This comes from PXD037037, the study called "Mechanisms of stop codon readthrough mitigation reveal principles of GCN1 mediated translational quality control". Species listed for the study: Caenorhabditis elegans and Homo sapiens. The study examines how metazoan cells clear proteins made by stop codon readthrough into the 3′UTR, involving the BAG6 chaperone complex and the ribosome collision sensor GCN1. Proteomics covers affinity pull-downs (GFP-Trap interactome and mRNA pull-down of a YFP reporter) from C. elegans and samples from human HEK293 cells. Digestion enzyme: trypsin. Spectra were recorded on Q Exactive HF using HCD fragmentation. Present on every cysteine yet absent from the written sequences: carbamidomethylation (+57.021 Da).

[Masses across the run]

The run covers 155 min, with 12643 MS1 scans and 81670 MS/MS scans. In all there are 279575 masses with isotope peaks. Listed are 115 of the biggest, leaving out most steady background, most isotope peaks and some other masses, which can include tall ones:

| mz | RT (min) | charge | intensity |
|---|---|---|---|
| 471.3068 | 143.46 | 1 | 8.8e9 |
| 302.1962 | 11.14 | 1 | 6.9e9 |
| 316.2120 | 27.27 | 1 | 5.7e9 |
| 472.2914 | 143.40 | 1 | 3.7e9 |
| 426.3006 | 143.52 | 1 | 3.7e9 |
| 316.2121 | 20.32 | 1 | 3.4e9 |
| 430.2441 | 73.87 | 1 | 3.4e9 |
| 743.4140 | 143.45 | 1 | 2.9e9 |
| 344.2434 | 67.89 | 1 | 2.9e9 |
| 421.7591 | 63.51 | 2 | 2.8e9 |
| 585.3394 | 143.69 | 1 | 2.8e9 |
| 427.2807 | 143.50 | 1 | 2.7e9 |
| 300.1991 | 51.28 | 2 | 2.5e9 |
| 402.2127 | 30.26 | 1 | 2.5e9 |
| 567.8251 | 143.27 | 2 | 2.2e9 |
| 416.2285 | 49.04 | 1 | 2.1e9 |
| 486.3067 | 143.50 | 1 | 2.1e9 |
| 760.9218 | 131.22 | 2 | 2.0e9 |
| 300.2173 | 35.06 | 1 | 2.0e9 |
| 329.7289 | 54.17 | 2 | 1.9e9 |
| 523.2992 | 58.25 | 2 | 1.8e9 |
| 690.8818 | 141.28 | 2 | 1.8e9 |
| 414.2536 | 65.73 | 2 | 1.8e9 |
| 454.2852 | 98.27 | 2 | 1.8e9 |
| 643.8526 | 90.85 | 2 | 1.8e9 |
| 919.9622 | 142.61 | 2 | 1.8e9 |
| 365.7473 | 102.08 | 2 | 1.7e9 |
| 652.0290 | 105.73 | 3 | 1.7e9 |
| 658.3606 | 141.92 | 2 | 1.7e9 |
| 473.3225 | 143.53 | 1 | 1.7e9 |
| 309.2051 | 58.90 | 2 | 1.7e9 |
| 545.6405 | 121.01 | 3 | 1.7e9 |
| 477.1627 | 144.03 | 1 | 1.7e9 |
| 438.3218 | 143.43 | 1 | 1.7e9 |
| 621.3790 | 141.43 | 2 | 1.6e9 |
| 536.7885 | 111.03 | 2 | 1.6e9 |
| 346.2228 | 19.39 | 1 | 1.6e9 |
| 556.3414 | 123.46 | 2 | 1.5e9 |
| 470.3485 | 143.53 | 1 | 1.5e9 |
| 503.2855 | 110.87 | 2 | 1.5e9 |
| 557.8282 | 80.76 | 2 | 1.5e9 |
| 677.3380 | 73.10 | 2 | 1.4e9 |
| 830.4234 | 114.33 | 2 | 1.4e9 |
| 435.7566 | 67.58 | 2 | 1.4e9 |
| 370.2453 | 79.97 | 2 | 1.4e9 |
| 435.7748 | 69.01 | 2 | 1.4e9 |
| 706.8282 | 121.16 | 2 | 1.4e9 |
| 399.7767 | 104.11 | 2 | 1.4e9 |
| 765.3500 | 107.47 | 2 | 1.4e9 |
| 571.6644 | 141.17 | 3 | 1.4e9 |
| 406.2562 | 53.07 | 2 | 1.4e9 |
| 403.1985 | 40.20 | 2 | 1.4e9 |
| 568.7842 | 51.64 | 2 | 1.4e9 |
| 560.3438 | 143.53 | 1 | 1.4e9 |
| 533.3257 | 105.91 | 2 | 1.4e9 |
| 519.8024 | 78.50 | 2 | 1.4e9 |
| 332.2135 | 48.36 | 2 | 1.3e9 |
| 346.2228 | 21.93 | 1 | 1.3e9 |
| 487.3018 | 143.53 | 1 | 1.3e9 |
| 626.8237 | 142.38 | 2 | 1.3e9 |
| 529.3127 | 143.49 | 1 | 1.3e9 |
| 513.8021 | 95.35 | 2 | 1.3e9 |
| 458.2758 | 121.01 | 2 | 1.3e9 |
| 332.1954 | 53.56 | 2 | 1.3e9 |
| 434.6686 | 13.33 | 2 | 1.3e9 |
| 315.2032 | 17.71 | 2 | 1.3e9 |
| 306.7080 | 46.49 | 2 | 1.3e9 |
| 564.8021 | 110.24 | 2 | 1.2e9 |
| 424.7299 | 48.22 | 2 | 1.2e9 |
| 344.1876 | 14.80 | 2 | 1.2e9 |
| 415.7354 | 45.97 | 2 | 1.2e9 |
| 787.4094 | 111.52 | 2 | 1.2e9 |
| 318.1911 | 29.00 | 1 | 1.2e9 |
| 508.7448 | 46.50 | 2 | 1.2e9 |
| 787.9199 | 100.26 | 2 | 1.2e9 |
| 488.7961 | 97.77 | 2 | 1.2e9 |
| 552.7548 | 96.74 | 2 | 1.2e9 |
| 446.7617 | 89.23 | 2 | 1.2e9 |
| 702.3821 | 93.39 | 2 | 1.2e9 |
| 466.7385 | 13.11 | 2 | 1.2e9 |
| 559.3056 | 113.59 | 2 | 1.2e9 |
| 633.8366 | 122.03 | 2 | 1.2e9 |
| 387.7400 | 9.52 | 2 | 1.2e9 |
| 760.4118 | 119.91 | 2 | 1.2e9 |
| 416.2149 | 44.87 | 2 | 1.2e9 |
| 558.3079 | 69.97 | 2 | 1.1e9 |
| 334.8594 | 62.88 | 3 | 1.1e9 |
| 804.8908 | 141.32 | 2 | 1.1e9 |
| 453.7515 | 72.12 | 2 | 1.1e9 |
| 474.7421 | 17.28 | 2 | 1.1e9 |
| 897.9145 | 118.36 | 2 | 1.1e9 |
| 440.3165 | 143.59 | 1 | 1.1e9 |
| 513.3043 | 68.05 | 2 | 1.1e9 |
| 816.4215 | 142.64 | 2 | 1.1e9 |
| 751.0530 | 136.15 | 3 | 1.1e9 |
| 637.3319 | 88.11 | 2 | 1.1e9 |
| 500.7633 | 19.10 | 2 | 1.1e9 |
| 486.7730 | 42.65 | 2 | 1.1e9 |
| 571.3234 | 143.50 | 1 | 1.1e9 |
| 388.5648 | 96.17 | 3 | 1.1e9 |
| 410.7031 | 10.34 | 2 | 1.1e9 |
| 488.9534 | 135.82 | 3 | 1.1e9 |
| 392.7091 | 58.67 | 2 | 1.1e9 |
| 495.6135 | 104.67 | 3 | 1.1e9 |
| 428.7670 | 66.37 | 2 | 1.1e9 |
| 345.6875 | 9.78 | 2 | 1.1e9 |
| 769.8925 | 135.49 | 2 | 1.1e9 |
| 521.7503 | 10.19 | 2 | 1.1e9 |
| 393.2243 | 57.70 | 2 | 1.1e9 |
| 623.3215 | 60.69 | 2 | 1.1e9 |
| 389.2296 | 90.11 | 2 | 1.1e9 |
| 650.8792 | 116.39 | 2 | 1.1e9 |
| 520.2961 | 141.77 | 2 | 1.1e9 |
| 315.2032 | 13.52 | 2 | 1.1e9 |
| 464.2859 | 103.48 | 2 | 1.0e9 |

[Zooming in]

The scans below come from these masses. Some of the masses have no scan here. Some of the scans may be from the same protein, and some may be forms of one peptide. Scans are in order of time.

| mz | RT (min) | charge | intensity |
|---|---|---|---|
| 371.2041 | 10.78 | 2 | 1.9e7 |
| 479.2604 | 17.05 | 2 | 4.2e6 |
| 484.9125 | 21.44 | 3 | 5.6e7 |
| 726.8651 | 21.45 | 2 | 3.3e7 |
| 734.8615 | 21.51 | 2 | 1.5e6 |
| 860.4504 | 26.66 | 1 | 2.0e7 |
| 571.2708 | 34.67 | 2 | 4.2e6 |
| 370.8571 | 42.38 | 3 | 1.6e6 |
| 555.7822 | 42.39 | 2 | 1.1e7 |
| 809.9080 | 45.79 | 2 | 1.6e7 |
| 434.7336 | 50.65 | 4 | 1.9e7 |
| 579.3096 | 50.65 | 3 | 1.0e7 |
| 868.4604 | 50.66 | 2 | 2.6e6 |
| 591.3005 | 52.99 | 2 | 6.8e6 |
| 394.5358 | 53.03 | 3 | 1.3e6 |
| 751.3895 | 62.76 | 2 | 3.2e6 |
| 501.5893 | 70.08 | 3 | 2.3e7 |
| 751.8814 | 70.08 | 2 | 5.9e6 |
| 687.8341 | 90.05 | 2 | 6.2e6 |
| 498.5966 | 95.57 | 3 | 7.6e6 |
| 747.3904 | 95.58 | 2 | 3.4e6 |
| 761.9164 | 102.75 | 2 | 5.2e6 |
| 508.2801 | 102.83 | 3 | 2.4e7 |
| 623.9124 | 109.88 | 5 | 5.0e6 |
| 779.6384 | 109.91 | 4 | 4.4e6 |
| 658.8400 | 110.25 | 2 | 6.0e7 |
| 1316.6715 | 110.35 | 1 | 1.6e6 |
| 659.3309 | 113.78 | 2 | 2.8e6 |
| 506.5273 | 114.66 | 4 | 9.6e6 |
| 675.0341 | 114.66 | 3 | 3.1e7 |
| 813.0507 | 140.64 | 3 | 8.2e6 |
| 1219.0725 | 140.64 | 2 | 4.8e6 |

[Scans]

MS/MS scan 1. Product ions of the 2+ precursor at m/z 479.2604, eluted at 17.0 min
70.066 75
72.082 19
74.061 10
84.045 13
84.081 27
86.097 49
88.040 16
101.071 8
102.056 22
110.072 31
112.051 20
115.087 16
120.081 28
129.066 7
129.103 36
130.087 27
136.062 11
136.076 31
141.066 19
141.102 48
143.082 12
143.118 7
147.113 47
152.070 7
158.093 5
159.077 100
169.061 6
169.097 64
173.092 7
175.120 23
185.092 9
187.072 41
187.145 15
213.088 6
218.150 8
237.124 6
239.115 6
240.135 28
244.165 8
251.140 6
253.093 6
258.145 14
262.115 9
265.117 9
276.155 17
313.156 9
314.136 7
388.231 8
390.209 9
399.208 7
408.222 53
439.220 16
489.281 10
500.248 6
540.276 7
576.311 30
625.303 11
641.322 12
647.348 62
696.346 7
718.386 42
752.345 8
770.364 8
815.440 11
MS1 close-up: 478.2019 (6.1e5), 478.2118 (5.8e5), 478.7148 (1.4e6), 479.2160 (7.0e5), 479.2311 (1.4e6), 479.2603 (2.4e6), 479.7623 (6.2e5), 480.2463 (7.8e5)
Suggested sequence: AAPAASTAAAR [near certain, 99%]
Source protein: Ribosome-binding protein 1 (tcc-1, Q9GRZ9)
Ions assigned:
m/z 70.066: imm. P
m/z 74.061: imm. T
m/z 115.087: a2
m/z 143.082: b2
m/z 158.093: y1-NH3
m/z 175.120: y1
m/z 240.135: b3
m/z 388.231: y4
m/z 408.222: y9^2
m/z 489.281: y5
m/z 576.311: y6
m/z 641.322: b8
m/z 647.348: y7
m/z 718.386: y8
m/z 815.440: y9

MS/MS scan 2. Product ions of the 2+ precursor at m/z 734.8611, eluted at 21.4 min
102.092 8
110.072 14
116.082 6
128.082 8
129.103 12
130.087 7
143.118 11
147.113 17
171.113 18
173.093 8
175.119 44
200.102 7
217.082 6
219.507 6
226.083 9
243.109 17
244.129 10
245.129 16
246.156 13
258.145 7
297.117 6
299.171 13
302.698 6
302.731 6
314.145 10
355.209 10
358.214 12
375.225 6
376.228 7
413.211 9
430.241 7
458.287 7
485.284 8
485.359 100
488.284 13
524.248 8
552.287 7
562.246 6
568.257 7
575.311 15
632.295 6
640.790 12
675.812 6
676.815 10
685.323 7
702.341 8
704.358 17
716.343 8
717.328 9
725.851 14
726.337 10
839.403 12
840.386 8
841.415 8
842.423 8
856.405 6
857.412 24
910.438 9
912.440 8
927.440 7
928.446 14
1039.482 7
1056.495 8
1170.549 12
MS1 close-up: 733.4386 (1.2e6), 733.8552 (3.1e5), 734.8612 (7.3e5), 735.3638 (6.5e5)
Suggested sequence: VAQNQAH(+15.99)ESELAR [likely, 75%]
Source protein: Ribosome-binding protein 1 (tcc-1, Q9GRZ9), if the peptide is right
Ions assigned:
m/z 110.072: imm. H
m/z 143.118: a2
m/z 171.113: b2
m/z 175.119: y1
m/z 200.102: internal AQ
m/z 217.082: internal ES
m/z 243.109: internal QN
m/z 246.156: y2
m/z 299.171: b3
m/z 314.145: internal AQN
m/z 413.211: b4
m/z 488.284: y4
m/z 524.248: b5-NH3
m/z 575.311: y5
m/z 676.815: y12-NH3^2
m/z 685.323: y12^2
m/z 704.358: y6
m/z 725.851: precursor-H2O^2
m/z 726.337: precursor-NH3^2
m/z 839.403: y7-H2O
m/z 840.386: y7-NH3
m/z 857.412: y7
m/z 910.438: y8-H2O
m/z 928.446: y8
m/z 1039.482: y9-NH3
m/z 1056.495: y9
m/z 1170.549: y10

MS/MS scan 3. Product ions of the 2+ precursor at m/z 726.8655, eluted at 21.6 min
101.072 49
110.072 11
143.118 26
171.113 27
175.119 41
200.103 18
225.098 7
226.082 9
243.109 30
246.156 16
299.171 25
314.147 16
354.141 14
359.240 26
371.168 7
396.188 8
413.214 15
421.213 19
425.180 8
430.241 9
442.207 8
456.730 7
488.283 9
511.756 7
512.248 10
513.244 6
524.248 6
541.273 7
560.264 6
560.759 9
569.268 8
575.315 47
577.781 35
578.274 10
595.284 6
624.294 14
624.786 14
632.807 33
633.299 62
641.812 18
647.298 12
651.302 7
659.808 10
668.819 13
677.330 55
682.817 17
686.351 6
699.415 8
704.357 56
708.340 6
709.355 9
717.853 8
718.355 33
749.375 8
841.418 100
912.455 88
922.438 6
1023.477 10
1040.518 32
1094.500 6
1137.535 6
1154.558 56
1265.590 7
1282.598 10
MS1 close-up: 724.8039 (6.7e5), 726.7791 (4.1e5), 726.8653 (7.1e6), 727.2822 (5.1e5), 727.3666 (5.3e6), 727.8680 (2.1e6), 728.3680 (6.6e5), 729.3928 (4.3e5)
Suggested sequence: VAQNQAHESELAR [near certain, 99%]
Source protein: Ribosome-binding protein 1 (tcc-1, Q9GRZ9)
Ions assigned:
m/z 101.072: imm. Q
m/z 110.072: imm. H
m/z 143.118: a2
m/z 171.113: b2
m/z 175.119: y1
m/z 200.103: internal AQ
m/z 243.109: internal QN
m/z 246.156: y2
m/z 299.171: b3
m/z 314.147: internal AQN
m/z 354.141: internal HES
m/z 359.240: y3
m/z 371.168: internal QNQ
m/z 396.188: b4-NH3
m/z 413.214: b4
m/z 421.213: y7^2
m/z 425.180: internal AHES
m/z 442.207: internal AQNQ
m/z 456.730: y8^2
m/z 488.283: y4
m/z 511.756: y9-H2O^2
m/z 512.248: y9-NH3^2
m/z 524.248: b5-NH3
m/z 541.273: b5
m/z 569.268: y10-NH3^2
m/z 575.315: y5
m/z 577.781: y10^2
m/z 595.284: b6-NH3
m/z 632.807: y11-H2O^2
m/z 633.299: y11-NH3^2
m/z 641.812: y11^2
m/z 668.819: y12-NH3^2
m/z 677.330: y12^2
m/z 686.351: y6-H2O
m/z 704.357: y6
m/z 717.853: precursor-H2O^2
m/z 718.355: precursor-NH3^2
m/z 749.375: b7
m/z 841.418: y7
m/z 912.455: y8
m/z 1023.477: y9-NH3
m/z 1040.518: y9
m/z 1137.535: y10-NH3
m/z 1154.558: y10
m/z 1265.590: y11-NH3

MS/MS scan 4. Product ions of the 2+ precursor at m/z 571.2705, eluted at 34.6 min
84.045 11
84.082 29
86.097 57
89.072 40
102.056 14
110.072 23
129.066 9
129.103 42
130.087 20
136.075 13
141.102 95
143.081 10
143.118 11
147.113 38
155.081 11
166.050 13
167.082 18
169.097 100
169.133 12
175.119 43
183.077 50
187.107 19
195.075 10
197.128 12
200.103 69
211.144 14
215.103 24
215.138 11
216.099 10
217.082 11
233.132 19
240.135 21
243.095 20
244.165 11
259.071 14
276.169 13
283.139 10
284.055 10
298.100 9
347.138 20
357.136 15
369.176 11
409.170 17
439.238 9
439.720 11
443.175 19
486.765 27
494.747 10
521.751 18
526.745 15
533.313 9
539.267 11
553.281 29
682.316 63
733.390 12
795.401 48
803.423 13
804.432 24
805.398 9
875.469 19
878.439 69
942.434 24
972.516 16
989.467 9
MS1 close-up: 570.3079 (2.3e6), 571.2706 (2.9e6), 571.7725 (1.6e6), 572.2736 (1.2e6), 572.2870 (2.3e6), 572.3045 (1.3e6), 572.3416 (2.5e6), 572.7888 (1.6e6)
Suggested sequence: AQM(+15.99)IENYTR [near certain, 99%]
Source protein: Ribosome-binding protein 1 (tcc-1, Q9GRZ9)
Ions assigned:
m/z 84.045: imm. E-H2O
m/z 86.097: imm. L/I
m/z 102.056: imm. E
m/z 136.075: imm. Y
m/z 175.119: y1
m/z 183.077: b2-NH3
m/z 200.103: b2
m/z 276.169: y2
m/z 283.139: b3-CH4SO
m/z 347.138: b3
m/z 526.745: y8-H2O^2
m/z 539.267: precursor-CH4SO^2
m/z 682.316: y5
m/z 795.401: y6
m/z 878.439: y7-CH4SO
m/z 942.434: y7

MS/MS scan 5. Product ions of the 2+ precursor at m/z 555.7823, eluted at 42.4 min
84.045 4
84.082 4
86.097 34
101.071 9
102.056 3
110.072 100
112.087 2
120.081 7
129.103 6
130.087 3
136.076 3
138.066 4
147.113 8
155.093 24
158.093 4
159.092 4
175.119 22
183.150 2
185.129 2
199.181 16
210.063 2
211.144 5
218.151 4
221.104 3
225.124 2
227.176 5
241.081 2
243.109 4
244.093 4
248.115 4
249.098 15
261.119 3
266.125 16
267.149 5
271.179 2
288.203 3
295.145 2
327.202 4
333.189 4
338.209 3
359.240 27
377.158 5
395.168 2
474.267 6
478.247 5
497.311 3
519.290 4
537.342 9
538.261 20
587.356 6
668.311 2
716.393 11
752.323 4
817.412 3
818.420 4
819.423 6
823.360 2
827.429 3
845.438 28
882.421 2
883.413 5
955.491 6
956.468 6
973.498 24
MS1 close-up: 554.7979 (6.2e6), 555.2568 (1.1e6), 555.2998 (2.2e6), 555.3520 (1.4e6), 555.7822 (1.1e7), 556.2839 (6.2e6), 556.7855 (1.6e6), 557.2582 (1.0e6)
Suggested sequence: HQEELDALR [near certain, 99%]
Source protein: Ribosome-binding protein 1 (tcc-1, Q9GRZ9)
Ions assigned:
m/z 84.045: imm. E-H2O
m/z 86.097: imm. L/I
m/z 101.071: imm. Q
m/z 102.056: imm. E
m/z 110.072: imm. H
m/z 112.087: imm. R-NH3
m/z 158.093: y1-NH3
m/z 175.119: y1
m/z 185.129: internal AL
m/z 248.115: b2-H2O
m/z 249.098: b2-NH3
m/z 266.125: b2
m/z 271.179: y2-NH3
m/z 288.203: y2
m/z 359.240: y3
m/z 377.158: b3-H2O
m/z 395.168: b3
m/z 474.267: y4
m/z 478.247: y8-H2O^2
m/z 587.356: y5
m/z 716.393: y6
m/z 752.323: b6
m/z 823.360: b7
m/z 827.429: y7-H2O
m/z 845.438: y7
m/z 955.491: y8-H2O
m/z 956.468: y8-NH3
m/z 973.498: y8

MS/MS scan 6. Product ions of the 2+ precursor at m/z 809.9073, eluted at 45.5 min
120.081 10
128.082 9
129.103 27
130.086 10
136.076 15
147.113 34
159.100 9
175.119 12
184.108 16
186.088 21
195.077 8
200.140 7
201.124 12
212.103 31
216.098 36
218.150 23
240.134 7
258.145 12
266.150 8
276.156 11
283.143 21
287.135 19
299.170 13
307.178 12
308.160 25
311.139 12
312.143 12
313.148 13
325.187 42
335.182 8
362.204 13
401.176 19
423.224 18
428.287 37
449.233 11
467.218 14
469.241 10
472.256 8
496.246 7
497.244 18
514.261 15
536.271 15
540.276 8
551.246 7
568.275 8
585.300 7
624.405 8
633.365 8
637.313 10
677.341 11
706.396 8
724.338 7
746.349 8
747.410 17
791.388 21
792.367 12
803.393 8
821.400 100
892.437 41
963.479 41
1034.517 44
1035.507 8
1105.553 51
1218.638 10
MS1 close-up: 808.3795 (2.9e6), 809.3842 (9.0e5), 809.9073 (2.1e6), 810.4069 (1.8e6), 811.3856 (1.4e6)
Suggested sequence: TNANLAAAAPSTSSGASK [very likely, 95%]
Source protein: Ribosome-binding protein 1 (tcc-1, Q9GRZ9)
Ions assigned:
m/z 129.103: y1-H2O
m/z 130.086: y1-NH3
m/z 147.113: y1
m/z 186.088: internal NA
m/z 216.098: b2
m/z 240.134: internal AAP
m/z 287.135: b3
m/z 299.170: internal ANL
m/z 362.204: y4
m/z 401.176: b4
m/z 449.233: y5
m/z 496.246: b5-H2O
m/z 497.244: b5-NH3
m/z 514.261: b5
m/z 536.271: y6
m/z 568.275: b6-NH3
m/z 585.300: b6
m/z 637.313: y7
m/z 724.338: y8
m/z 803.393: y9-H2O
m/z 821.400: y9
m/z 892.437: y10
m/z 963.479: y11
m/z 1034.517: y12
m/z 1105.553: y13
m/z 1218.638: y14

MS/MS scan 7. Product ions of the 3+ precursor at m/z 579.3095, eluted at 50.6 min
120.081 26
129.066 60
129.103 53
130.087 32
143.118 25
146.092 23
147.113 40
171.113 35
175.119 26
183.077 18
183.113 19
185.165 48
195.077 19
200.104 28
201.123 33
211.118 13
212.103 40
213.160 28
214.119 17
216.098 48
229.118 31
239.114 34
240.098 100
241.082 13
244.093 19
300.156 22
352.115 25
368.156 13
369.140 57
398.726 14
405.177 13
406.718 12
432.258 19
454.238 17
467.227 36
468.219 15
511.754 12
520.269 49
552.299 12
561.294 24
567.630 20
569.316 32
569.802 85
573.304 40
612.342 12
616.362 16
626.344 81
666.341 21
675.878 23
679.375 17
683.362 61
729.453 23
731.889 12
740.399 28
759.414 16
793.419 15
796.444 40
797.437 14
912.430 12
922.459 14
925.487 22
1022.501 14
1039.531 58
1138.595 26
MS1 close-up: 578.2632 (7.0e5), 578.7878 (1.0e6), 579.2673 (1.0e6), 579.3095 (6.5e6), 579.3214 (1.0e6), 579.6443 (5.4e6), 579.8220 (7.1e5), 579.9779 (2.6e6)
Suggested sequence: QQEVIVNELNHREK [near certain, 99%]
Source protein: Ribosome-binding protein 1 (tcc-1, Q9GRZ9)
Ions assigned:
m/z 129.103: y1-H2O
m/z 130.087: y1-NH3
m/z 147.113: y1
m/z 185.165: internal VI-CO
m/z 201.123: internal EV-CO
m/z 213.160: internal VI
m/z 214.119: internal VN
m/z 216.098: internal NE-CO
m/z 229.118: internal EV
m/z 239.114: b2-H2O
m/z 240.098: b2-NH3
m/z 244.093: internal NE
m/z 368.156: b3-H2O
m/z 369.140: b3-NH3
m/z 398.726: y6^2
m/z 432.258: y3
m/z 454.238: y7-H2O^2
m/z 467.227: b4-H2O
m/z 511.754: y8-NH3^2
m/z 520.269: y8^2
m/z 561.294: y9-NH3^2
m/z 569.316: y4
m/z 569.802: y9^2
m/z 573.304: precursor-H2O^3
m/z 626.344: y10^2
m/z 675.878: y11^2
m/z 679.375: b6-H2O
m/z 683.362: y5
m/z 731.889: y12-NH3^2
m/z 740.399: y12^2
m/z 793.419: b7-H2O
m/z 796.444: y6
m/z 922.459: b8-H2O
m/z 925.487: y7
m/z 1022.501: y8-NH3
m/z 1039.531: y8
m/z 1138.595: y9

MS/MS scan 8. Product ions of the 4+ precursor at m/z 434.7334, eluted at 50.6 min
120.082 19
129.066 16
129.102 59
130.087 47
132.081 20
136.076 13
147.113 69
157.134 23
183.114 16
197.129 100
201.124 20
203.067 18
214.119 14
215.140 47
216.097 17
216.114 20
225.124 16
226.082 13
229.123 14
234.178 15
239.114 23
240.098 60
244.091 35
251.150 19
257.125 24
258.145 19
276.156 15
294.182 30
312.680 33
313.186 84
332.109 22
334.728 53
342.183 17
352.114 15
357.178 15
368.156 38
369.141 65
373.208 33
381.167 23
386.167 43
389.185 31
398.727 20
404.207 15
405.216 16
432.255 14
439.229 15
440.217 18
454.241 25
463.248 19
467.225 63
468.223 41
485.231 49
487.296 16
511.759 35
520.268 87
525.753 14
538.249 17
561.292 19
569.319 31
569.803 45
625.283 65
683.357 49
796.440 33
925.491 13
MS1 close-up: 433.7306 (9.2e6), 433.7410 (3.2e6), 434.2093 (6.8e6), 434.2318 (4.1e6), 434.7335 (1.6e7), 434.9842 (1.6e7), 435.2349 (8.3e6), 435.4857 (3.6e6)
Same neutral mass as scan 7, at another charge and at about the same time. Shared peaks include scan 7's y3, y4, y5, y6, y6^2, y7, y8^2 and y9^2.
Suggested sequence: QQEVIVNELNHREK [near certain, 99%]
Source protein: Ribosome-binding protein 1 (tcc-1, Q9GRZ9)
Ions assigned:
m/z 129.102: y1-H2O
m/z 130.087: y1-NH3
m/z 147.113: y1
m/z 214.119: internal VN
m/z 216.097: internal NE-CO
m/z 226.082: internal NE-H2O
m/z 239.114: b2-H2O
m/z 240.098: b2-NH3
m/z 244.091: internal NE
m/z 257.125: b2
m/z 258.145: y2-H2O
m/z 276.156: y2
m/z 342.183: y5^2
m/z 357.178: internal QEV
m/z 368.156: b3-H2O
m/z 369.141: b3-NH3
m/z 386.167: b3
m/z 398.727: y6^2
m/z 432.255: y3
m/z 454.241: y7-H2O^2
m/z 463.248: y7^2
m/z 467.225: b4-H2O
m/z 485.231: b4
m/z 511.759: y8-NH3^2
m/z 520.268: y8^2
m/z 561.292: y9-NH3^2
m/z 569.319: y4
m/z 569.803: y9^2
m/z 683.357: y5
m/z 796.440: y6
m/z 925.491: y7

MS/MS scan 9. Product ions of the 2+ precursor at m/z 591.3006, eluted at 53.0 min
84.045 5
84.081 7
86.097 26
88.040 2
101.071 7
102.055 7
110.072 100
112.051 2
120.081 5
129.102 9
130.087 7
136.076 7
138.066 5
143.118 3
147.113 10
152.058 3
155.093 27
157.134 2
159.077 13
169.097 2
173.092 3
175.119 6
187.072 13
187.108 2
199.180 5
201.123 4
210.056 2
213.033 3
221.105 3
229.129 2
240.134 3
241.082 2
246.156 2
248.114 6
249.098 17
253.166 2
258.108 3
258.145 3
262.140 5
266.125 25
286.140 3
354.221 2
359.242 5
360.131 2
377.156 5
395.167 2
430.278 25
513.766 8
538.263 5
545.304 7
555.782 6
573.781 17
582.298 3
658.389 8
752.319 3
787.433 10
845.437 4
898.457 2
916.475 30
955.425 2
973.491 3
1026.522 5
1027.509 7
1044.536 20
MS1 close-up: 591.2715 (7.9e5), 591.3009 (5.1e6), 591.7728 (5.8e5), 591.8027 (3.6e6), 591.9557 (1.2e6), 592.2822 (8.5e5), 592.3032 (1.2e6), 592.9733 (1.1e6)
Compared with scan 5, the neutral mass is about 71.04 Da heavier. Shared peaks include scan 5's b2, b3 and b6. Moved by the same mass: that scan's y1 to 246.156 (y2 here), y2 to 359.242 (y3 here), y3 to 430.278 (y4 here), y4 to 545.304 (y5 here), y5 to 658.389 (y6 here).
Suggested sequence: HQEELDALRA [near certain, 99%]
Source protein: Ribosome-binding protein 1 (tcc-1, Q9GRZ9)
Ions assigned:
m/z 84.045: imm. E-H2O
m/z 86.097: imm. L/I
m/z 88.040: imm. D
m/z 101.071: imm. Q
m/z 102.055: imm. E
m/z 110.072: imm. H
m/z 159.077: internal DA-CO
m/z 187.072: internal DA
m/z 229.129: y2-NH3
m/z 246.156: y2
m/z 248.114: b2-H2O
m/z 249.098: b2-NH3
m/z 258.108: internal QE
m/z 266.125: b2
m/z 359.242: y3
m/z 377.156: b3-H2O
m/z 395.167: b3
m/z 430.278: y4
m/z 513.766: y9-H2O^2
m/z 538.263: b9-NH3^2
m/z 545.304: y5
m/z 582.298: precursor-H2O^2
m/z 658.389: y6
m/z 752.319: b6
m/z 787.433: y7
m/z 898.457: y8-H2O
m/z 916.475: y8
m/z 1026.522: y9-H2O
m/z 1027.509: y9-NH3
m/z 1044.536: y9

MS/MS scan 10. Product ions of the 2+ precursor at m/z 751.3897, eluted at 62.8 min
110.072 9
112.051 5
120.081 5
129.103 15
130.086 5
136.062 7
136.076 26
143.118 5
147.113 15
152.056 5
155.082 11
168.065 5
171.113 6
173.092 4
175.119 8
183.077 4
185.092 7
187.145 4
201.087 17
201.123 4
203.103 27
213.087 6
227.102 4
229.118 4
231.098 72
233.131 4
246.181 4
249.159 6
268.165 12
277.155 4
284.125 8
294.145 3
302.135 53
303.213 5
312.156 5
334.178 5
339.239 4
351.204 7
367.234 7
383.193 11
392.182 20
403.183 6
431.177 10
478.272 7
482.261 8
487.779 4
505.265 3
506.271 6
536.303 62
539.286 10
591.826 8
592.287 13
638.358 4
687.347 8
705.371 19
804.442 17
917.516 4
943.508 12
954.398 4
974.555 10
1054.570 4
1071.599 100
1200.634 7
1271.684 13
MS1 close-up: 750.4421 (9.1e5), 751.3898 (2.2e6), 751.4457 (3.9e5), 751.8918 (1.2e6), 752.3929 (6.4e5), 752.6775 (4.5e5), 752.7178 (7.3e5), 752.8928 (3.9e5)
Suggested sequence: TEAEPGLVICERK [near certain, 99%]
Source protein: Ribosome-binding protein 1 (tcc-1, Q9GRZ9)
Ions assigned:
m/z 129.103: y1-H2O
m/z 130.086: y1-NH3
m/z 143.118: internal GL-CO
m/z 147.113: y1
m/z 155.082: internal PG
m/z 171.113: internal GL
m/z 173.092: internal EA-CO
m/z 183.077: internal EA-H2O
m/z 201.087: internal EA
m/z 203.103: a2
m/z 213.087: b2-H2O
m/z 227.102: internal EP
m/z 231.098: b2
m/z 268.165: internal PGL
m/z 284.125: b3-H2O
m/z 302.135: b3
m/z 303.213: y2
m/z 367.234: internal PGLV
m/z 403.183: a4
m/z 431.177: b4
m/z 487.779: y8^2
m/z 536.303: y9^2
m/z 591.826: y10-H2O^2
m/z 592.287: y4
m/z 705.371: y5
m/z 804.442: y6
m/z 917.516: y7
m/z 974.555: y8
m/z 1054.570: y9-NH3
m/z 1071.599: y9
m/z 1200.634: y10
m/z 1271.684: y11

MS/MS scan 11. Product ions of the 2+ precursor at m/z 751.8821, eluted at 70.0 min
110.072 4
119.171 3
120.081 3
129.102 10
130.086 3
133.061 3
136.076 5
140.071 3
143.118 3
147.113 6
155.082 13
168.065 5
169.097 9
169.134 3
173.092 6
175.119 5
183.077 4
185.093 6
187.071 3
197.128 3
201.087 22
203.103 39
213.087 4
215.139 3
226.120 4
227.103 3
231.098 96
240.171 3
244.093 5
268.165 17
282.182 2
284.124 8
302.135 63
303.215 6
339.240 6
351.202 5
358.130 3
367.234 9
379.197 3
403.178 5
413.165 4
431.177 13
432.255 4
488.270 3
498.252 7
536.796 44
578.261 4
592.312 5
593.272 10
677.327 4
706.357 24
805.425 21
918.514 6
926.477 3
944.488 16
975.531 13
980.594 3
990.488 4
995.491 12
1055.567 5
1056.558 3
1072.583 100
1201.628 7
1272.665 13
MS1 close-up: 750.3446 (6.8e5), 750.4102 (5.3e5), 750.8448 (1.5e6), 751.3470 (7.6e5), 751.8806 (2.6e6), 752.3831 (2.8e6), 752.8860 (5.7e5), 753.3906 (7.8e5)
Relative to scan 10, this peptide measures about 0.98 Da heavier. Recurring here: that scan's b2, b3, b4 and y1. Moved by the same mass: that scan's y4 to 593.272, y5 to 706.357, y6 to 805.425, y7 to 918.514, y8 to 975.531.
Suggested sequence: TEAEPGLVICER(+0.98)K [toss-up, 60%]
Source protein: Ribosome-binding protein 1 (tcc-1, Q9GRZ9), if the peptide is right
Ions assigned:
m/z 129.102: y1-H2O
m/z 130.086: y1-NH3
m/z 147.113: y1
m/z 155.082: internal PG
m/z 173.092: internal EA-CO
m/z 183.077: internal EA-H2O
m/z 201.087: internal EA
m/z 203.103: a2
m/z 213.087: b2-H2O
m/z 227.103: internal EP
m/z 231.098: b2
m/z 268.165: internal PGL
m/z 284.124: b3-H2O
m/z 302.135: b3
m/z 367.234: internal PGLV
m/z 413.165: b4-H2O
m/z 431.177: b4
m/z 488.270: y8^2
m/z 536.796: y9^2
m/z 592.312: y10-H2O^2
m/z 593.272: y4
m/z 706.357: y5
m/z 805.425: y6
m/z 918.514: y7
m/z 975.531: y8
m/z 1055.567: y9-NH3
m/z 1072.583: y9
m/z 1201.628: y10
m/z 1272.665: y11

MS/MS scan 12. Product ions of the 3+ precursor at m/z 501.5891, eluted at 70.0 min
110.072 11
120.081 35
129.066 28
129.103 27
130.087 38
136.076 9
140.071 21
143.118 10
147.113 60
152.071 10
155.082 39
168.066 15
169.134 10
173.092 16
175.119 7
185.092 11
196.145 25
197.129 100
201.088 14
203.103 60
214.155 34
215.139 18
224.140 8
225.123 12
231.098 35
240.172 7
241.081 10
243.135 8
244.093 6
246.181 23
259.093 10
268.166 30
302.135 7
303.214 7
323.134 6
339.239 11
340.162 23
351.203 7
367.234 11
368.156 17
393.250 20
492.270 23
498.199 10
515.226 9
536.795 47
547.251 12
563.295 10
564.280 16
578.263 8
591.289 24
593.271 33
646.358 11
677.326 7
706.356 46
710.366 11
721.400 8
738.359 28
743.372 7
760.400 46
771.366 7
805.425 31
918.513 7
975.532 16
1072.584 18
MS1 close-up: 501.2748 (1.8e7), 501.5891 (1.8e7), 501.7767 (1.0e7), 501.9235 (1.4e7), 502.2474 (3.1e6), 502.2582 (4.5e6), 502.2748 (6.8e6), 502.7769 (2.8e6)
Suggested sequence: TEAEPGLVICER(+0.98)K [long shot, 30%]
Source protein: Ribosome-binding protein 1 (tcc-1, Q9GRZ9), if the peptide is right
Ions assigned:
m/z 129.103: y1-H2O
m/z 130.087: y1-NH3
m/z 147.113: y1
m/z 203.103: a2
m/z 231.098: b2
m/z 268.166: internal PGL
m/z 302.135: b3
m/z 367.234: internal PGLV
m/z 536.795: y9^2
m/z 593.271: y4
m/z 706.356: y5
m/z 805.425: y6
m/z 918.513: y7
m/z 975.532: y8
m/z 1072.584: y9

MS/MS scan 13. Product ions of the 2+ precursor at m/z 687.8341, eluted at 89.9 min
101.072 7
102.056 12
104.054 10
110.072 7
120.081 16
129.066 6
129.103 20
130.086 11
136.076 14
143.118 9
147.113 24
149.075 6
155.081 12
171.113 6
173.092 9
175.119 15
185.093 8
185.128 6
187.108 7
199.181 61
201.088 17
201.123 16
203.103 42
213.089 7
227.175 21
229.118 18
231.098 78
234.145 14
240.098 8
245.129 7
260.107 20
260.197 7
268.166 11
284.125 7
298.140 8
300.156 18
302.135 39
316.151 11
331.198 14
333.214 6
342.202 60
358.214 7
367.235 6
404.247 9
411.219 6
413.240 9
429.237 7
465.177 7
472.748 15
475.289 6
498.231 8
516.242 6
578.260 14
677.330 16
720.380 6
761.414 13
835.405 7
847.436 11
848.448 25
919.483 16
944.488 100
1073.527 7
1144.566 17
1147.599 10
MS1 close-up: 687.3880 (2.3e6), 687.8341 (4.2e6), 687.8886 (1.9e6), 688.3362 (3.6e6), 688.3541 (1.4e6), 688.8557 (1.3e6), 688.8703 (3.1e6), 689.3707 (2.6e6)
Suggested sequence: no peptide assigned

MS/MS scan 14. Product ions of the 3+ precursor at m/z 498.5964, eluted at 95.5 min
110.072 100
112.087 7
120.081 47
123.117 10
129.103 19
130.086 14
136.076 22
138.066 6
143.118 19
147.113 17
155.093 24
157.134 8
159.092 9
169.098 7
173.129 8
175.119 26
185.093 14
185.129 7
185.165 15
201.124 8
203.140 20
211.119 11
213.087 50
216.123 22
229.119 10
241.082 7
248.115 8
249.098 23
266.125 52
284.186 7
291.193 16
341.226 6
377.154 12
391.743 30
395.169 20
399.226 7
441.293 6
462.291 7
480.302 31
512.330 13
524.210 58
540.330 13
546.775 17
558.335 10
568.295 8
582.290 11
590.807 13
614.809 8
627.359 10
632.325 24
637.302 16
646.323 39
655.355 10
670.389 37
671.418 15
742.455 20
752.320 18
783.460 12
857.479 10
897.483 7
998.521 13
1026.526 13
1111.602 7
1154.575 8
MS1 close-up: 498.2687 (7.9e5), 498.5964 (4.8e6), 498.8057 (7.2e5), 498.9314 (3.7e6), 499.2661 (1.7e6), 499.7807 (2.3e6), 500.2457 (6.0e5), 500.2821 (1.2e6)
Relative to scan 9, the neutral mass is about 312.18 Da heavier. Shared peaks include scan 9's b2, b3 and b6. Moved by the same mass: scan 9's y2 to 558.335 (y5 here), y3 to 671.418 (y6 here), y4 to 742.455 (y7 here), y5 to 857.479 (y8 here).
Suggested sequence: HQEELDALRAQLA [near certain, 99%]
Source protein: Ribosome-binding protein 1 (tcc-1, Q9GRZ9)
Ions assigned:
m/z 110.072: imm. H
m/z 112.087: imm. R-NH3
m/z 185.129: y2-H2O
m/z 203.140: y2
m/z 248.115: b2-H2O
m/z 249.098: b2-NH3
m/z 266.125: b2
m/z 377.154: b3-H2O
m/z 395.169: b3
m/z 524.210: b4
m/z 546.775: b9^2
m/z 558.335: y5
m/z 582.290: b10^2
m/z 637.302: b5
m/z 646.323: b11^2
m/z 671.418: y6
m/z 742.455: y7
m/z 752.320: b6
m/z 857.479: y8

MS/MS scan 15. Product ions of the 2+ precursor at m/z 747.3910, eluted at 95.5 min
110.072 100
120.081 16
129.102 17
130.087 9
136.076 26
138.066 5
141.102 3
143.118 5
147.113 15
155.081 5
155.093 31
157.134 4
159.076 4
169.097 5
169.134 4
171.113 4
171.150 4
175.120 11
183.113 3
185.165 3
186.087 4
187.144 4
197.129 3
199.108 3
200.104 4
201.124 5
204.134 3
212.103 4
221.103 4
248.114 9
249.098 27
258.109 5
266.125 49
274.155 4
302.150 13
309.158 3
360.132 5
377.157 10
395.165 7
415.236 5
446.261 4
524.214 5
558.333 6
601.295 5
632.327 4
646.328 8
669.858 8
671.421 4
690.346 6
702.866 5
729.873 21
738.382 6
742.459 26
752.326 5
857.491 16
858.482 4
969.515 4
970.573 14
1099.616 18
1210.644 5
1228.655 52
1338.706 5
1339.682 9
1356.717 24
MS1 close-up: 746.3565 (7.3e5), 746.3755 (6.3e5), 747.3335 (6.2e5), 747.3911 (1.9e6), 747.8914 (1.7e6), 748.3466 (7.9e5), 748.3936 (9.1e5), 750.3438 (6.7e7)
The same neutral mass as scan 14, at another charge and at about the same time. Shared peaks include scan 14's b3, b4, b6, b11^2, y5, y6, y7 and y8.
Suggested sequence: HQEELDALRAQLA [near certain, 99%]
Source protein: Ribosome-binding protein 1 (tcc-1, Q9GRZ9)
Ions assigned:
m/z 110.072: imm. H
m/z 200.104: internal AQ
m/z 248.114: b2-H2O
m/z 249.098: b2-NH3
m/z 258.109: internal QE
m/z 266.125: b2
m/z 377.157: b3-H2O
m/z 395.165: b3
m/z 524.214: b4
m/z 558.333: y5
m/z 646.328: b11^2
m/z 669.858: y12-H2O^2
m/z 671.421: y6
m/z 702.866: b12^2
m/z 738.382: precursor-H2O^2
m/z 742.459: y7
m/z 752.326: b6
m/z 857.491: y8
m/z 970.573: y9
m/z 1099.616: y10
m/z 1210.644: y11-H2O
m/z 1228.655: y11
m/z 1338.706: y12-H2O
m/z 1339.682: y12-NH3
m/z 1356.717: y12

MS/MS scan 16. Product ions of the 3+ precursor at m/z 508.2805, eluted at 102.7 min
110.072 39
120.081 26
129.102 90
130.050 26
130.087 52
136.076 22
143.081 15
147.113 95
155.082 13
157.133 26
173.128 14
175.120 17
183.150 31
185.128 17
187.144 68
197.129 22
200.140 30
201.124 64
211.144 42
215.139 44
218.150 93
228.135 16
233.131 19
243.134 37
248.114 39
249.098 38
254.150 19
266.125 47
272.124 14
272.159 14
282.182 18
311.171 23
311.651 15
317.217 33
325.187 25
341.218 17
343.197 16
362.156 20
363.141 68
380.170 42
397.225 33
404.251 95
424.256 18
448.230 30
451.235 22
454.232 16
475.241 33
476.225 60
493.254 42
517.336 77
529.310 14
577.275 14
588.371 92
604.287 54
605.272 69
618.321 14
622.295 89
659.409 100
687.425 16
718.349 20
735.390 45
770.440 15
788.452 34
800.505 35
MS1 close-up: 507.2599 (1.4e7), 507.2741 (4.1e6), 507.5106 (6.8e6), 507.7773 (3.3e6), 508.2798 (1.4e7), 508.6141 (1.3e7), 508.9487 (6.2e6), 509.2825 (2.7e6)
Suggested sequence: QHNLELEAALSVAK [near certain, 99%]
Source protein: Ribosome-binding protein 1 (tcc-1, Q9GRZ9)
Ions assigned:
m/z 110.072: imm. H
m/z 129.102: y1-H2O
m/z 130.087: y1-NH3
m/z 143.081: internal AA
m/z 147.113: y1
m/z 157.133: internal AL-CO
m/z 185.128: internal AL
m/z 200.140: y2-H2O
m/z 201.124: y2-NH3
m/z 215.139: internal LE-CO
m/z 218.150: y2
m/z 228.135: internal NL
m/z 243.134: internal LE
m/z 248.114: b2-H2O
m/z 249.098: b2-NH3
m/z 254.150: internal ALS-H2O
m/z 266.125: b2
m/z 272.124: internal EAA
m/z 272.159: internal ALS
m/z 311.651: b5^2
m/z 317.217: y3
m/z 343.197: internal AALS
m/z 362.156: b3-H2O
m/z 363.141: b3-NH3
m/z 380.170: b3
m/z 404.251: y4
m/z 475.241: b4-H2O
m/z 476.225: b4-NH3
m/z 493.254: b4
m/z 517.336: y5
m/z 588.371: y6
m/z 604.287: b5-H2O
m/z 605.272: b5-NH3
m/z 622.295: b5
m/z 659.409: y7
m/z 718.349: b6-NH3
m/z 770.440: y8-H2O
m/z 788.452: y8

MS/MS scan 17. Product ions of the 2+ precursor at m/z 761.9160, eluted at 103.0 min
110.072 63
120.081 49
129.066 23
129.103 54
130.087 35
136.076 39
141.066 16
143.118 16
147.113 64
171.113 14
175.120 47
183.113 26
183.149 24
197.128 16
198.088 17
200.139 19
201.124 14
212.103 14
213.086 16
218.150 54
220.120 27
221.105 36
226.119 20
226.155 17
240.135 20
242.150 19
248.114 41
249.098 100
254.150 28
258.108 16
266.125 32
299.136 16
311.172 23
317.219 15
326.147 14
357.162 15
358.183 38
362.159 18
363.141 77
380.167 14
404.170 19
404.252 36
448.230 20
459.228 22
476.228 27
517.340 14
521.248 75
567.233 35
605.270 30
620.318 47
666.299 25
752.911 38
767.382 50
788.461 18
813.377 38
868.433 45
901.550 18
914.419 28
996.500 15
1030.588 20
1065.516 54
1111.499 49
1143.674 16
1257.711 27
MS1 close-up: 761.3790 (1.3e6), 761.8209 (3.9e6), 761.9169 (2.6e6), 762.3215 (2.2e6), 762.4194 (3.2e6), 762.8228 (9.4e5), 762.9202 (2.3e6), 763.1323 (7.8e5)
Same neutral mass as scan 16, in a different charge state and at about the same time. Shared peaks include scan 16's b2, b3, y1, y2, y3, y4, y5 and y8.
Suggested sequence: QHNLELEAALSVAK [near certain, 99%]
Source protein: Ribosome-binding protein 1 (tcc-1, Q9GRZ9)
Ions assigned:
m/z 110.072: imm. H
m/z 129.103: y1-H2O
m/z 130.087: y1-NH3
m/z 143.118: internal VA-CO
m/z 147.113: y1
m/z 171.113: internal VA
m/z 200.139: y2-H2O
m/z 201.124: y2-NH3
m/z 218.150: y2
m/z 248.114: b2-H2O
m/z 249.098: b2-NH3
m/z 266.125: b2
m/z 317.219: y3
m/z 362.159: b3-H2O
m/z 363.141: b3-NH3
m/z 380.167: b3
m/z 404.252: y4
m/z 459.228: b8-H2O^2
m/z 476.228: b4-NH3
m/z 517.340: y5
m/z 605.270: b5-NH3
m/z 752.911: precursor-H2O^2
m/z 788.461: y8
m/z 901.550: y9
m/z 1030.588: y10
m/z 1143.674: y11
m/z 1257.711: y12

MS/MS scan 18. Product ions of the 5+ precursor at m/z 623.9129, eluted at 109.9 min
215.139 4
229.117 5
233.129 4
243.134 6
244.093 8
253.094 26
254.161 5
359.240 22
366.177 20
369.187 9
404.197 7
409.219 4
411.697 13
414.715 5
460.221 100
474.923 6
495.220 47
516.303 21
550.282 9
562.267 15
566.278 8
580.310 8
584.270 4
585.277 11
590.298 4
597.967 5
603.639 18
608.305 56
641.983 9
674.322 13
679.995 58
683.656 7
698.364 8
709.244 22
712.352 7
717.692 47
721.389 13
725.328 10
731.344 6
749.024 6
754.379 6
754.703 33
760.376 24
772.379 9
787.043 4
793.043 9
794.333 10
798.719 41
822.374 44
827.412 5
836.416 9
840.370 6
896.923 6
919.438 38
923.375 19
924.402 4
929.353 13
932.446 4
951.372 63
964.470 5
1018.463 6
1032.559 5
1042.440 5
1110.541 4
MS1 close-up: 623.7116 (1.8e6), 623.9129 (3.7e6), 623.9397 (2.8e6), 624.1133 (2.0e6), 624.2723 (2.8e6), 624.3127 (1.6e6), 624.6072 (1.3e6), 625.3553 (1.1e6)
Suggested sequence: DHLELIDQLNDEQERRHQEELDALR at M+1 [near certain, 98%]
Source protein: Ribosome-binding protein 1 (tcc-1, Q9GRZ9)
Ions assigned:
m/z 215.139: internal LE-CO
m/z 229.117: internal ID
m/z 243.134: internal LE
m/z 244.093: internal DQ
m/z 253.094: b2
m/z 359.240: y3
m/z 366.177: b3
m/z 474.923: y11^3
m/z 495.220: b4
m/z 580.310: a5
m/z 590.298: b5-H2O
m/z 603.639: y14^3
m/z 608.305: b5
m/z 641.983: y15^3
m/z 679.995: y16^3
m/z 717.692: y17^3
m/z 721.389: b6
m/z 760.376: y18^3
m/z 798.719: y19^3
m/z 836.416: b7
m/z 919.438: b22^3
m/z 964.470: b8

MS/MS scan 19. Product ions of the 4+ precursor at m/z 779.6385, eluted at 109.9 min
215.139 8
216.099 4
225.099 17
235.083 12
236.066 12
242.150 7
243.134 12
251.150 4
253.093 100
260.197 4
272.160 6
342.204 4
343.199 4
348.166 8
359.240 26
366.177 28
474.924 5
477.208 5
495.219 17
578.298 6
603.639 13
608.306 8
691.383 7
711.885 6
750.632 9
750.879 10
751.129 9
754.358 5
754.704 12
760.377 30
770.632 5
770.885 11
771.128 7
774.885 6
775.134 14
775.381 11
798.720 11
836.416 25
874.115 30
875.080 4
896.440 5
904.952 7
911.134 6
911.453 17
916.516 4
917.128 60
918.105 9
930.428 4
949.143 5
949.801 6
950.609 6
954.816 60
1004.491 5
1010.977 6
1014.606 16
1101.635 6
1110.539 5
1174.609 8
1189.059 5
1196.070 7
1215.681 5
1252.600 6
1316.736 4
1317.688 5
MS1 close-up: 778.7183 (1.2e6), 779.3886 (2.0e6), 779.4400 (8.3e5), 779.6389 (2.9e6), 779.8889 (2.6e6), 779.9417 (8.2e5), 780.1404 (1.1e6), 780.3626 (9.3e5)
Suggested sequence: DHLELIDQLNDEQERRHQEELDALR at M+1 [very likely, 90%]
Source protein: Ribosome-binding protein 1 (tcc-1, Q9GRZ9)
Ions assigned:
m/z 215.139: internal LE-CO
m/z 225.099: a2
m/z 235.083: b2-H2O
m/z 242.150: internal QL
m/z 243.134: internal LE
m/z 251.150: internal HL
m/z 253.093: b2
m/z 342.204: internal LID
m/z 348.166: b3-H2O
m/z 359.240: y3
m/z 366.177: b3
m/z 474.924: y11^3
m/z 477.208: b4-H2O
m/z 495.219: b4
m/z 603.639: y14^3
m/z 608.306: b5
m/z 711.885: y11^2
m/z 750.632: y24^4
m/z 750.879: y24^4 isotope
m/z 751.129: y24^4 2nd isotope
m/z 760.377: y18^3
m/z 774.885: precursor-H2O^4
m/z 775.134: precursor-NH3^4
m/z 775.381: precursor-NH3^4 isotope
m/z 798.720: y19^3
m/z 836.416: b7
m/z 874.115: y21^3
m/z 896.440: y14-NH3^2
m/z 904.952: y14^2
m/z 917.128: y22^3
m/z 954.816: y23^3
m/z 1010.977: y16-NH3^2
m/z 1189.059: y19-NH3^2

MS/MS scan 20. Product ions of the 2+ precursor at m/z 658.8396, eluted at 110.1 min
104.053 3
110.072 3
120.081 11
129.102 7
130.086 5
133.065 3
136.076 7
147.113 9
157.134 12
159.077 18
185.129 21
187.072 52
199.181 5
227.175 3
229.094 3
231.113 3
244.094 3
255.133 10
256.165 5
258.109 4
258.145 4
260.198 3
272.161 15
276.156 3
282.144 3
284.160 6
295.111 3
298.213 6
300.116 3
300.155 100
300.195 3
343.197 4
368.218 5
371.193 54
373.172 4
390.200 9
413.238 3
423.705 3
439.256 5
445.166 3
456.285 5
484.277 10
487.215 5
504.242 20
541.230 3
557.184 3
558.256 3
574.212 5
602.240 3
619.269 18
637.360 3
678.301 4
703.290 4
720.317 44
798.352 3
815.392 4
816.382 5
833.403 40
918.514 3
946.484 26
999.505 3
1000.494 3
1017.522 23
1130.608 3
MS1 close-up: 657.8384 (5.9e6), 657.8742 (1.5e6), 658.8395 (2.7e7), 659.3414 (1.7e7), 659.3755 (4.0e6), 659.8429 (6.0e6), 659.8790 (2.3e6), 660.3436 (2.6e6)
Suggested sequence: DALALLTDNNEK [near certain, 99%]
Source protein: Ribosome-binding protein 1 (tcc-1, Q9GRZ9)
Ions assigned:
m/z 129.102: y1-H2O
m/z 130.086: y1-NH3
m/z 147.113: y1
m/z 157.134: internal AL-CO
m/z 159.077: a2
m/z 185.129: internal AL
m/z 187.072: b2
m/z 199.181: internal LL-CO
m/z 227.175: internal LL
m/z 229.094: internal NN
m/z 244.094: internal NE
m/z 256.165: internal ALA
m/z 258.145: y2-H2O
m/z 272.161: a3
m/z 276.156: y2
m/z 282.144: b3-H2O
m/z 298.213: internal LAL
m/z 300.155: b3
m/z 343.197: a4
m/z 371.193: b4
m/z 373.172: y3-NH3
m/z 390.200: y3
m/z 445.166: internal TDNN
m/z 456.285: a5
m/z 484.277: b5
m/z 487.215: y4-NH3
m/z 504.242: y4
m/z 602.240: y5-NH3
m/z 619.269: y5
m/z 703.290: y6-NH3
m/z 720.317: y6
m/z 815.392: y7-H2O
m/z 816.382: y7-NH3
m/z 833.403: y7
m/z 946.484: y8
m/z 999.505: y9-H2O
m/z 1000.494: y9-NH3
m/z 1017.522: y9
m/z 1130.608: y10

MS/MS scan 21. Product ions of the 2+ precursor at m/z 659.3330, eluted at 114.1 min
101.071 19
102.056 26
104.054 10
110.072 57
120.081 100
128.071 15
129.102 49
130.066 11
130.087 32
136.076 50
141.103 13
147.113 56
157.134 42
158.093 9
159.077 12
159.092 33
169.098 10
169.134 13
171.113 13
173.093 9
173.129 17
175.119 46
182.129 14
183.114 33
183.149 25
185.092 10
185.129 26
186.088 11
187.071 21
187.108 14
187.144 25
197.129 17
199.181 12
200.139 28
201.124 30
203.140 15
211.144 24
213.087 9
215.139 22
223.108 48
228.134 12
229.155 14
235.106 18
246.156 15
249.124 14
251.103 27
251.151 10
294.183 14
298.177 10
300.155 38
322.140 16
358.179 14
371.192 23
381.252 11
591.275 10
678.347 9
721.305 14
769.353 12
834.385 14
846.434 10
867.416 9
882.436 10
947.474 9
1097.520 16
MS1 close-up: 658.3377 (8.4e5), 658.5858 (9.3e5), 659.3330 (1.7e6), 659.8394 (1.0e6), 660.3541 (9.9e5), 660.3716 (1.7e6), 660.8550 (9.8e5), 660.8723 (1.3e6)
Compared with scan 20, this peptide measures about 0.99 Da heavier. The peaks in common include scan 20's b2, b3, b4 and y1. Moved by the same mass: scan 20's y6 to 721.305, y7 to 834.385, y8 to 947.474.
Suggested sequence: DALALLTDN(+0.98)NEK [likely, 65%]; or DALALLTDNN(+0.98)EK [long shot, 30%]
Source protein: Ribosome-binding protein 1 (tcc-1, Q9GRZ9)
Ions assigned for the first candidate:
m/z 102.056: imm. E
m/z 129.102: y1-H2O
m/z 130.087: y1-NH3
m/z 147.113: y1
m/z 159.077: a2
m/z 187.071: b2
m/z 300.155: b3
m/z 371.192: b4
m/z 721.305: y6
m/z 834.385: y7
m/z 947.474: y8

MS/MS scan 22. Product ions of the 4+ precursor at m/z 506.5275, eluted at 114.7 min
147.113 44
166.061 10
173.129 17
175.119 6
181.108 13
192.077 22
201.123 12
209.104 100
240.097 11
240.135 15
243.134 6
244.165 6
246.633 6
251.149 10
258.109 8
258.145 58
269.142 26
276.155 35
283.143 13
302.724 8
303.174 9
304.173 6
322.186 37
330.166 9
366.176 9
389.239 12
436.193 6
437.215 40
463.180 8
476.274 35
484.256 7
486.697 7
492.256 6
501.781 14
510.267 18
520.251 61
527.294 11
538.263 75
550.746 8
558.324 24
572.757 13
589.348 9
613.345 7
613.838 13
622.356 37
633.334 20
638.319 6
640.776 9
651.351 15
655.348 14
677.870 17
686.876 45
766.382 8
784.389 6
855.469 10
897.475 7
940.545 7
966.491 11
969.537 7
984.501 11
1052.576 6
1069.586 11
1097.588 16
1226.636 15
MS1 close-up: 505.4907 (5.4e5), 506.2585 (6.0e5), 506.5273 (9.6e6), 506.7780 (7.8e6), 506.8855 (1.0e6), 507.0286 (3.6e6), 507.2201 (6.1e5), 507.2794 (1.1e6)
Suggested sequence: AHLDTIEQLREQISIEK [near certain, 99%]
Source protein: Ribosome-binding protein 1 (tcc-1, Q9GRZ9)
Ions assigned:
m/z 147.113: y1
m/z 173.129: internal IS-CO
m/z 181.108: a2
m/z 201.123: internal IS
m/z 209.104: b2
m/z 240.097: internal EQ-H2O
m/z 243.134: internal IE
m/z 251.149: internal HL
m/z 258.109: internal EQ
m/z 258.145: y2-H2O
m/z 276.155: y2
m/z 304.173: b3-H2O
m/z 322.186: b3
m/z 330.166: internal LDT
m/z 366.176: internal HLD
m/z 389.239: y3
m/z 437.215: b4
m/z 476.274: y4
m/z 501.781: y8^2
m/z 510.267: a5
m/z 520.251: b5-H2O
m/z 527.294: internal EQLR
m/z 538.263: b5
m/z 558.324: y9^2
m/z 589.348: y5
m/z 613.345: y10-H2O^2
m/z 613.838: y10-NH3^2
m/z 622.356: y10^2
m/z 633.334: b6-H2O
m/z 651.351: b6
m/z 677.870: y11-H2O^2
m/z 686.876: y11^2

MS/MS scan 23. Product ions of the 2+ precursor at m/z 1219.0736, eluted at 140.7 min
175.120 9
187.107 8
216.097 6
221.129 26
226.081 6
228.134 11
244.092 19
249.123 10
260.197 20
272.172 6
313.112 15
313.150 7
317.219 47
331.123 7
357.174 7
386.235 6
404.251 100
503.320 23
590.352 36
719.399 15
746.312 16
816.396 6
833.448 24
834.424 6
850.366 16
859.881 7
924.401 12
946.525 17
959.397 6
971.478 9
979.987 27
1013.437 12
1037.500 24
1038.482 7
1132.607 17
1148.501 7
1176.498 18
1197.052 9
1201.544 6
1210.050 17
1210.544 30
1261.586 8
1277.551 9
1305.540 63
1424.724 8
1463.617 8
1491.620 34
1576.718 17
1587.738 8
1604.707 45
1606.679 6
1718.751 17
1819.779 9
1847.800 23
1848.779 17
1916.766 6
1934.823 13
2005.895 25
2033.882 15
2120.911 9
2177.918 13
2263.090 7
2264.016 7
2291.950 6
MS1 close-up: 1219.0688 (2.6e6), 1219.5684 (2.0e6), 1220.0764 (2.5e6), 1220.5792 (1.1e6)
Suggested sequence: TFDDQSRYYEWLNESVSGIK [near certain, 99%]
Source protein: Ribosome-binding protein 1 (tcc-1, Q9GRZ9)
Ions assigned:
m/z 187.107: internal SV
m/z 216.097: internal QS
m/z 221.129: a2
m/z 228.134: internal LN
m/z 244.092: internal DQ
m/z 249.123: b2
m/z 260.197: y2
m/z 317.219: y3
m/z 331.123: internal DQS
m/z 386.235: y4-H2O
m/z 404.251: y4
m/z 503.320: y5
m/z 590.352: y6
m/z 719.399: y7
m/z 746.312: b11^2
m/z 833.448: y8
m/z 850.366: b7
m/z 859.881: b13^2
m/z 924.401: b14^2
m/z 946.525: y9
m/z 959.397: b15-NH3^2
m/z 971.478: y16-NH3^2
m/z 979.987: y16^2
m/z 1013.437: b8
m/z 1037.500: y17^2
m/z 1132.607: y10
m/z 1148.501: a9
m/z 1176.498: b9
m/z 1210.050: precursor-H2O^2
m/z 1210.544: precursor-NH3^2
m/z 1277.551: a10
m/z 1305.540: b10
m/z 1424.724: y12
m/z 1463.617: a11
m/z 1491.620: b11
m/z 1576.718: a12
m/z 1604.707: b12
m/z 1718.751: b13
m/z 1847.800: b14
m/z 1934.823: b15
m/z 2005.895: a16
m/z 2033.882: b16
m/z 2120.911: b17
m/z 2177.918: b18

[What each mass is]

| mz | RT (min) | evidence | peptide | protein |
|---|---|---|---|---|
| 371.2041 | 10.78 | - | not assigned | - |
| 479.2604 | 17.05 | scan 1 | AAPAASTAAAR | tcc-1 |
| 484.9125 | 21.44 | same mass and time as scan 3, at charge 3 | VAQNQAHESELAR | tcc-1 |
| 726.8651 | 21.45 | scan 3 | VAQNQAHESELAR | tcc-1 |
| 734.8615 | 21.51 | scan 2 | VAQNQAH(+15.99)ESELAR (uncertain) | tcc-1, if the peptide is right |
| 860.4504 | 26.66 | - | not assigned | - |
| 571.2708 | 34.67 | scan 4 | AQM(+15.99)IENYTR | tcc-1 |
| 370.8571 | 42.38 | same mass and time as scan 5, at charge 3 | HQEELDALR | tcc-1 |
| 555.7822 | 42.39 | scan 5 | HQEELDALR | tcc-1 |
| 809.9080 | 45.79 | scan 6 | TNANLAAAAPSTSSGASK | tcc-1 |
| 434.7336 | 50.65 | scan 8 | QQEVIVNELNHREK | tcc-1 |
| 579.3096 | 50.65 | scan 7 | QQEVIVNELNHREK | tcc-1 |
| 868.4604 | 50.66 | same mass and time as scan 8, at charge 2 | QQEVIVNELNHREK | tcc-1 |
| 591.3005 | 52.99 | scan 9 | HQEELDALRA | tcc-1 |
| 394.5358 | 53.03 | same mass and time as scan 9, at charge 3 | HQEELDALRA | tcc-1 |
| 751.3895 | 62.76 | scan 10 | TEAEPGLVICERK | tcc-1 |
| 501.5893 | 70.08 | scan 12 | TEAEPGLVICER(+0.98)K (only a guess) | tcc-1, if the peptide is right |
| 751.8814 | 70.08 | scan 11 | TEAEPGLVICER(+0.98)K (uncertain) | tcc-1, if the peptide is right |
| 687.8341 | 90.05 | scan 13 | not assigned | - |
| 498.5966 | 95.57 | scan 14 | HQEELDALRAQLA | tcc-1 |
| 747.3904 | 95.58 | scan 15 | HQEELDALRAQLA | tcc-1 |
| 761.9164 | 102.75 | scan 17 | QHNLELEAALSVAK | tcc-1 |
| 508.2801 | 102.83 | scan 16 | QHNLELEAALSVAK | tcc-1 |
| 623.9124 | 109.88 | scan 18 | DHLELIDQLNDEQERRHQEELDALR at M+1 | tcc-1 |
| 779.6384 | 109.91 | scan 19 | DHLELIDQLNDEQERRHQEELDALR at M+1 | tcc-1 |
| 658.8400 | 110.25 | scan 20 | DALALLTDNNEK | tcc-1 |
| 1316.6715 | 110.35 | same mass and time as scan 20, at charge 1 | DALALLTDNNEK | tcc-1 |
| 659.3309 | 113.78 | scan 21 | DALALLTDN(+0.98)NEK (site uncertain) | tcc-1 |
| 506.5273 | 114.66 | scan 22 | AHLDTIEQLREQISIEK | tcc-1 |
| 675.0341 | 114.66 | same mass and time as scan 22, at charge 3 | AHLDTIEQLREQISIEK | tcc-1 |
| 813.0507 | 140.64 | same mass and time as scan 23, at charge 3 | TFDDQSRYYEWLNESVSGIK | tcc-1 |
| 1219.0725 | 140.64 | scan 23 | TFDDQSRYYEWLNESVSGIK | tcc-1 |

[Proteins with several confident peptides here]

- Scans 1, 3, 4, 5, 6, 7, 8, 9, 10, 14, 15, 16, 17, 18, 19, 20, 21, 22 and 23: 14 peptides of Ribosome-binding protein 1 (tcc-1, Q9GRZ9). These scans cover residues 45-56, 236-248, 371-384, 400-408, 429-459, 496-513, 546-558, 574-593, 622-632 and 648-676 of its 676 residues. Scans 2, 11 and 12 may belong here too.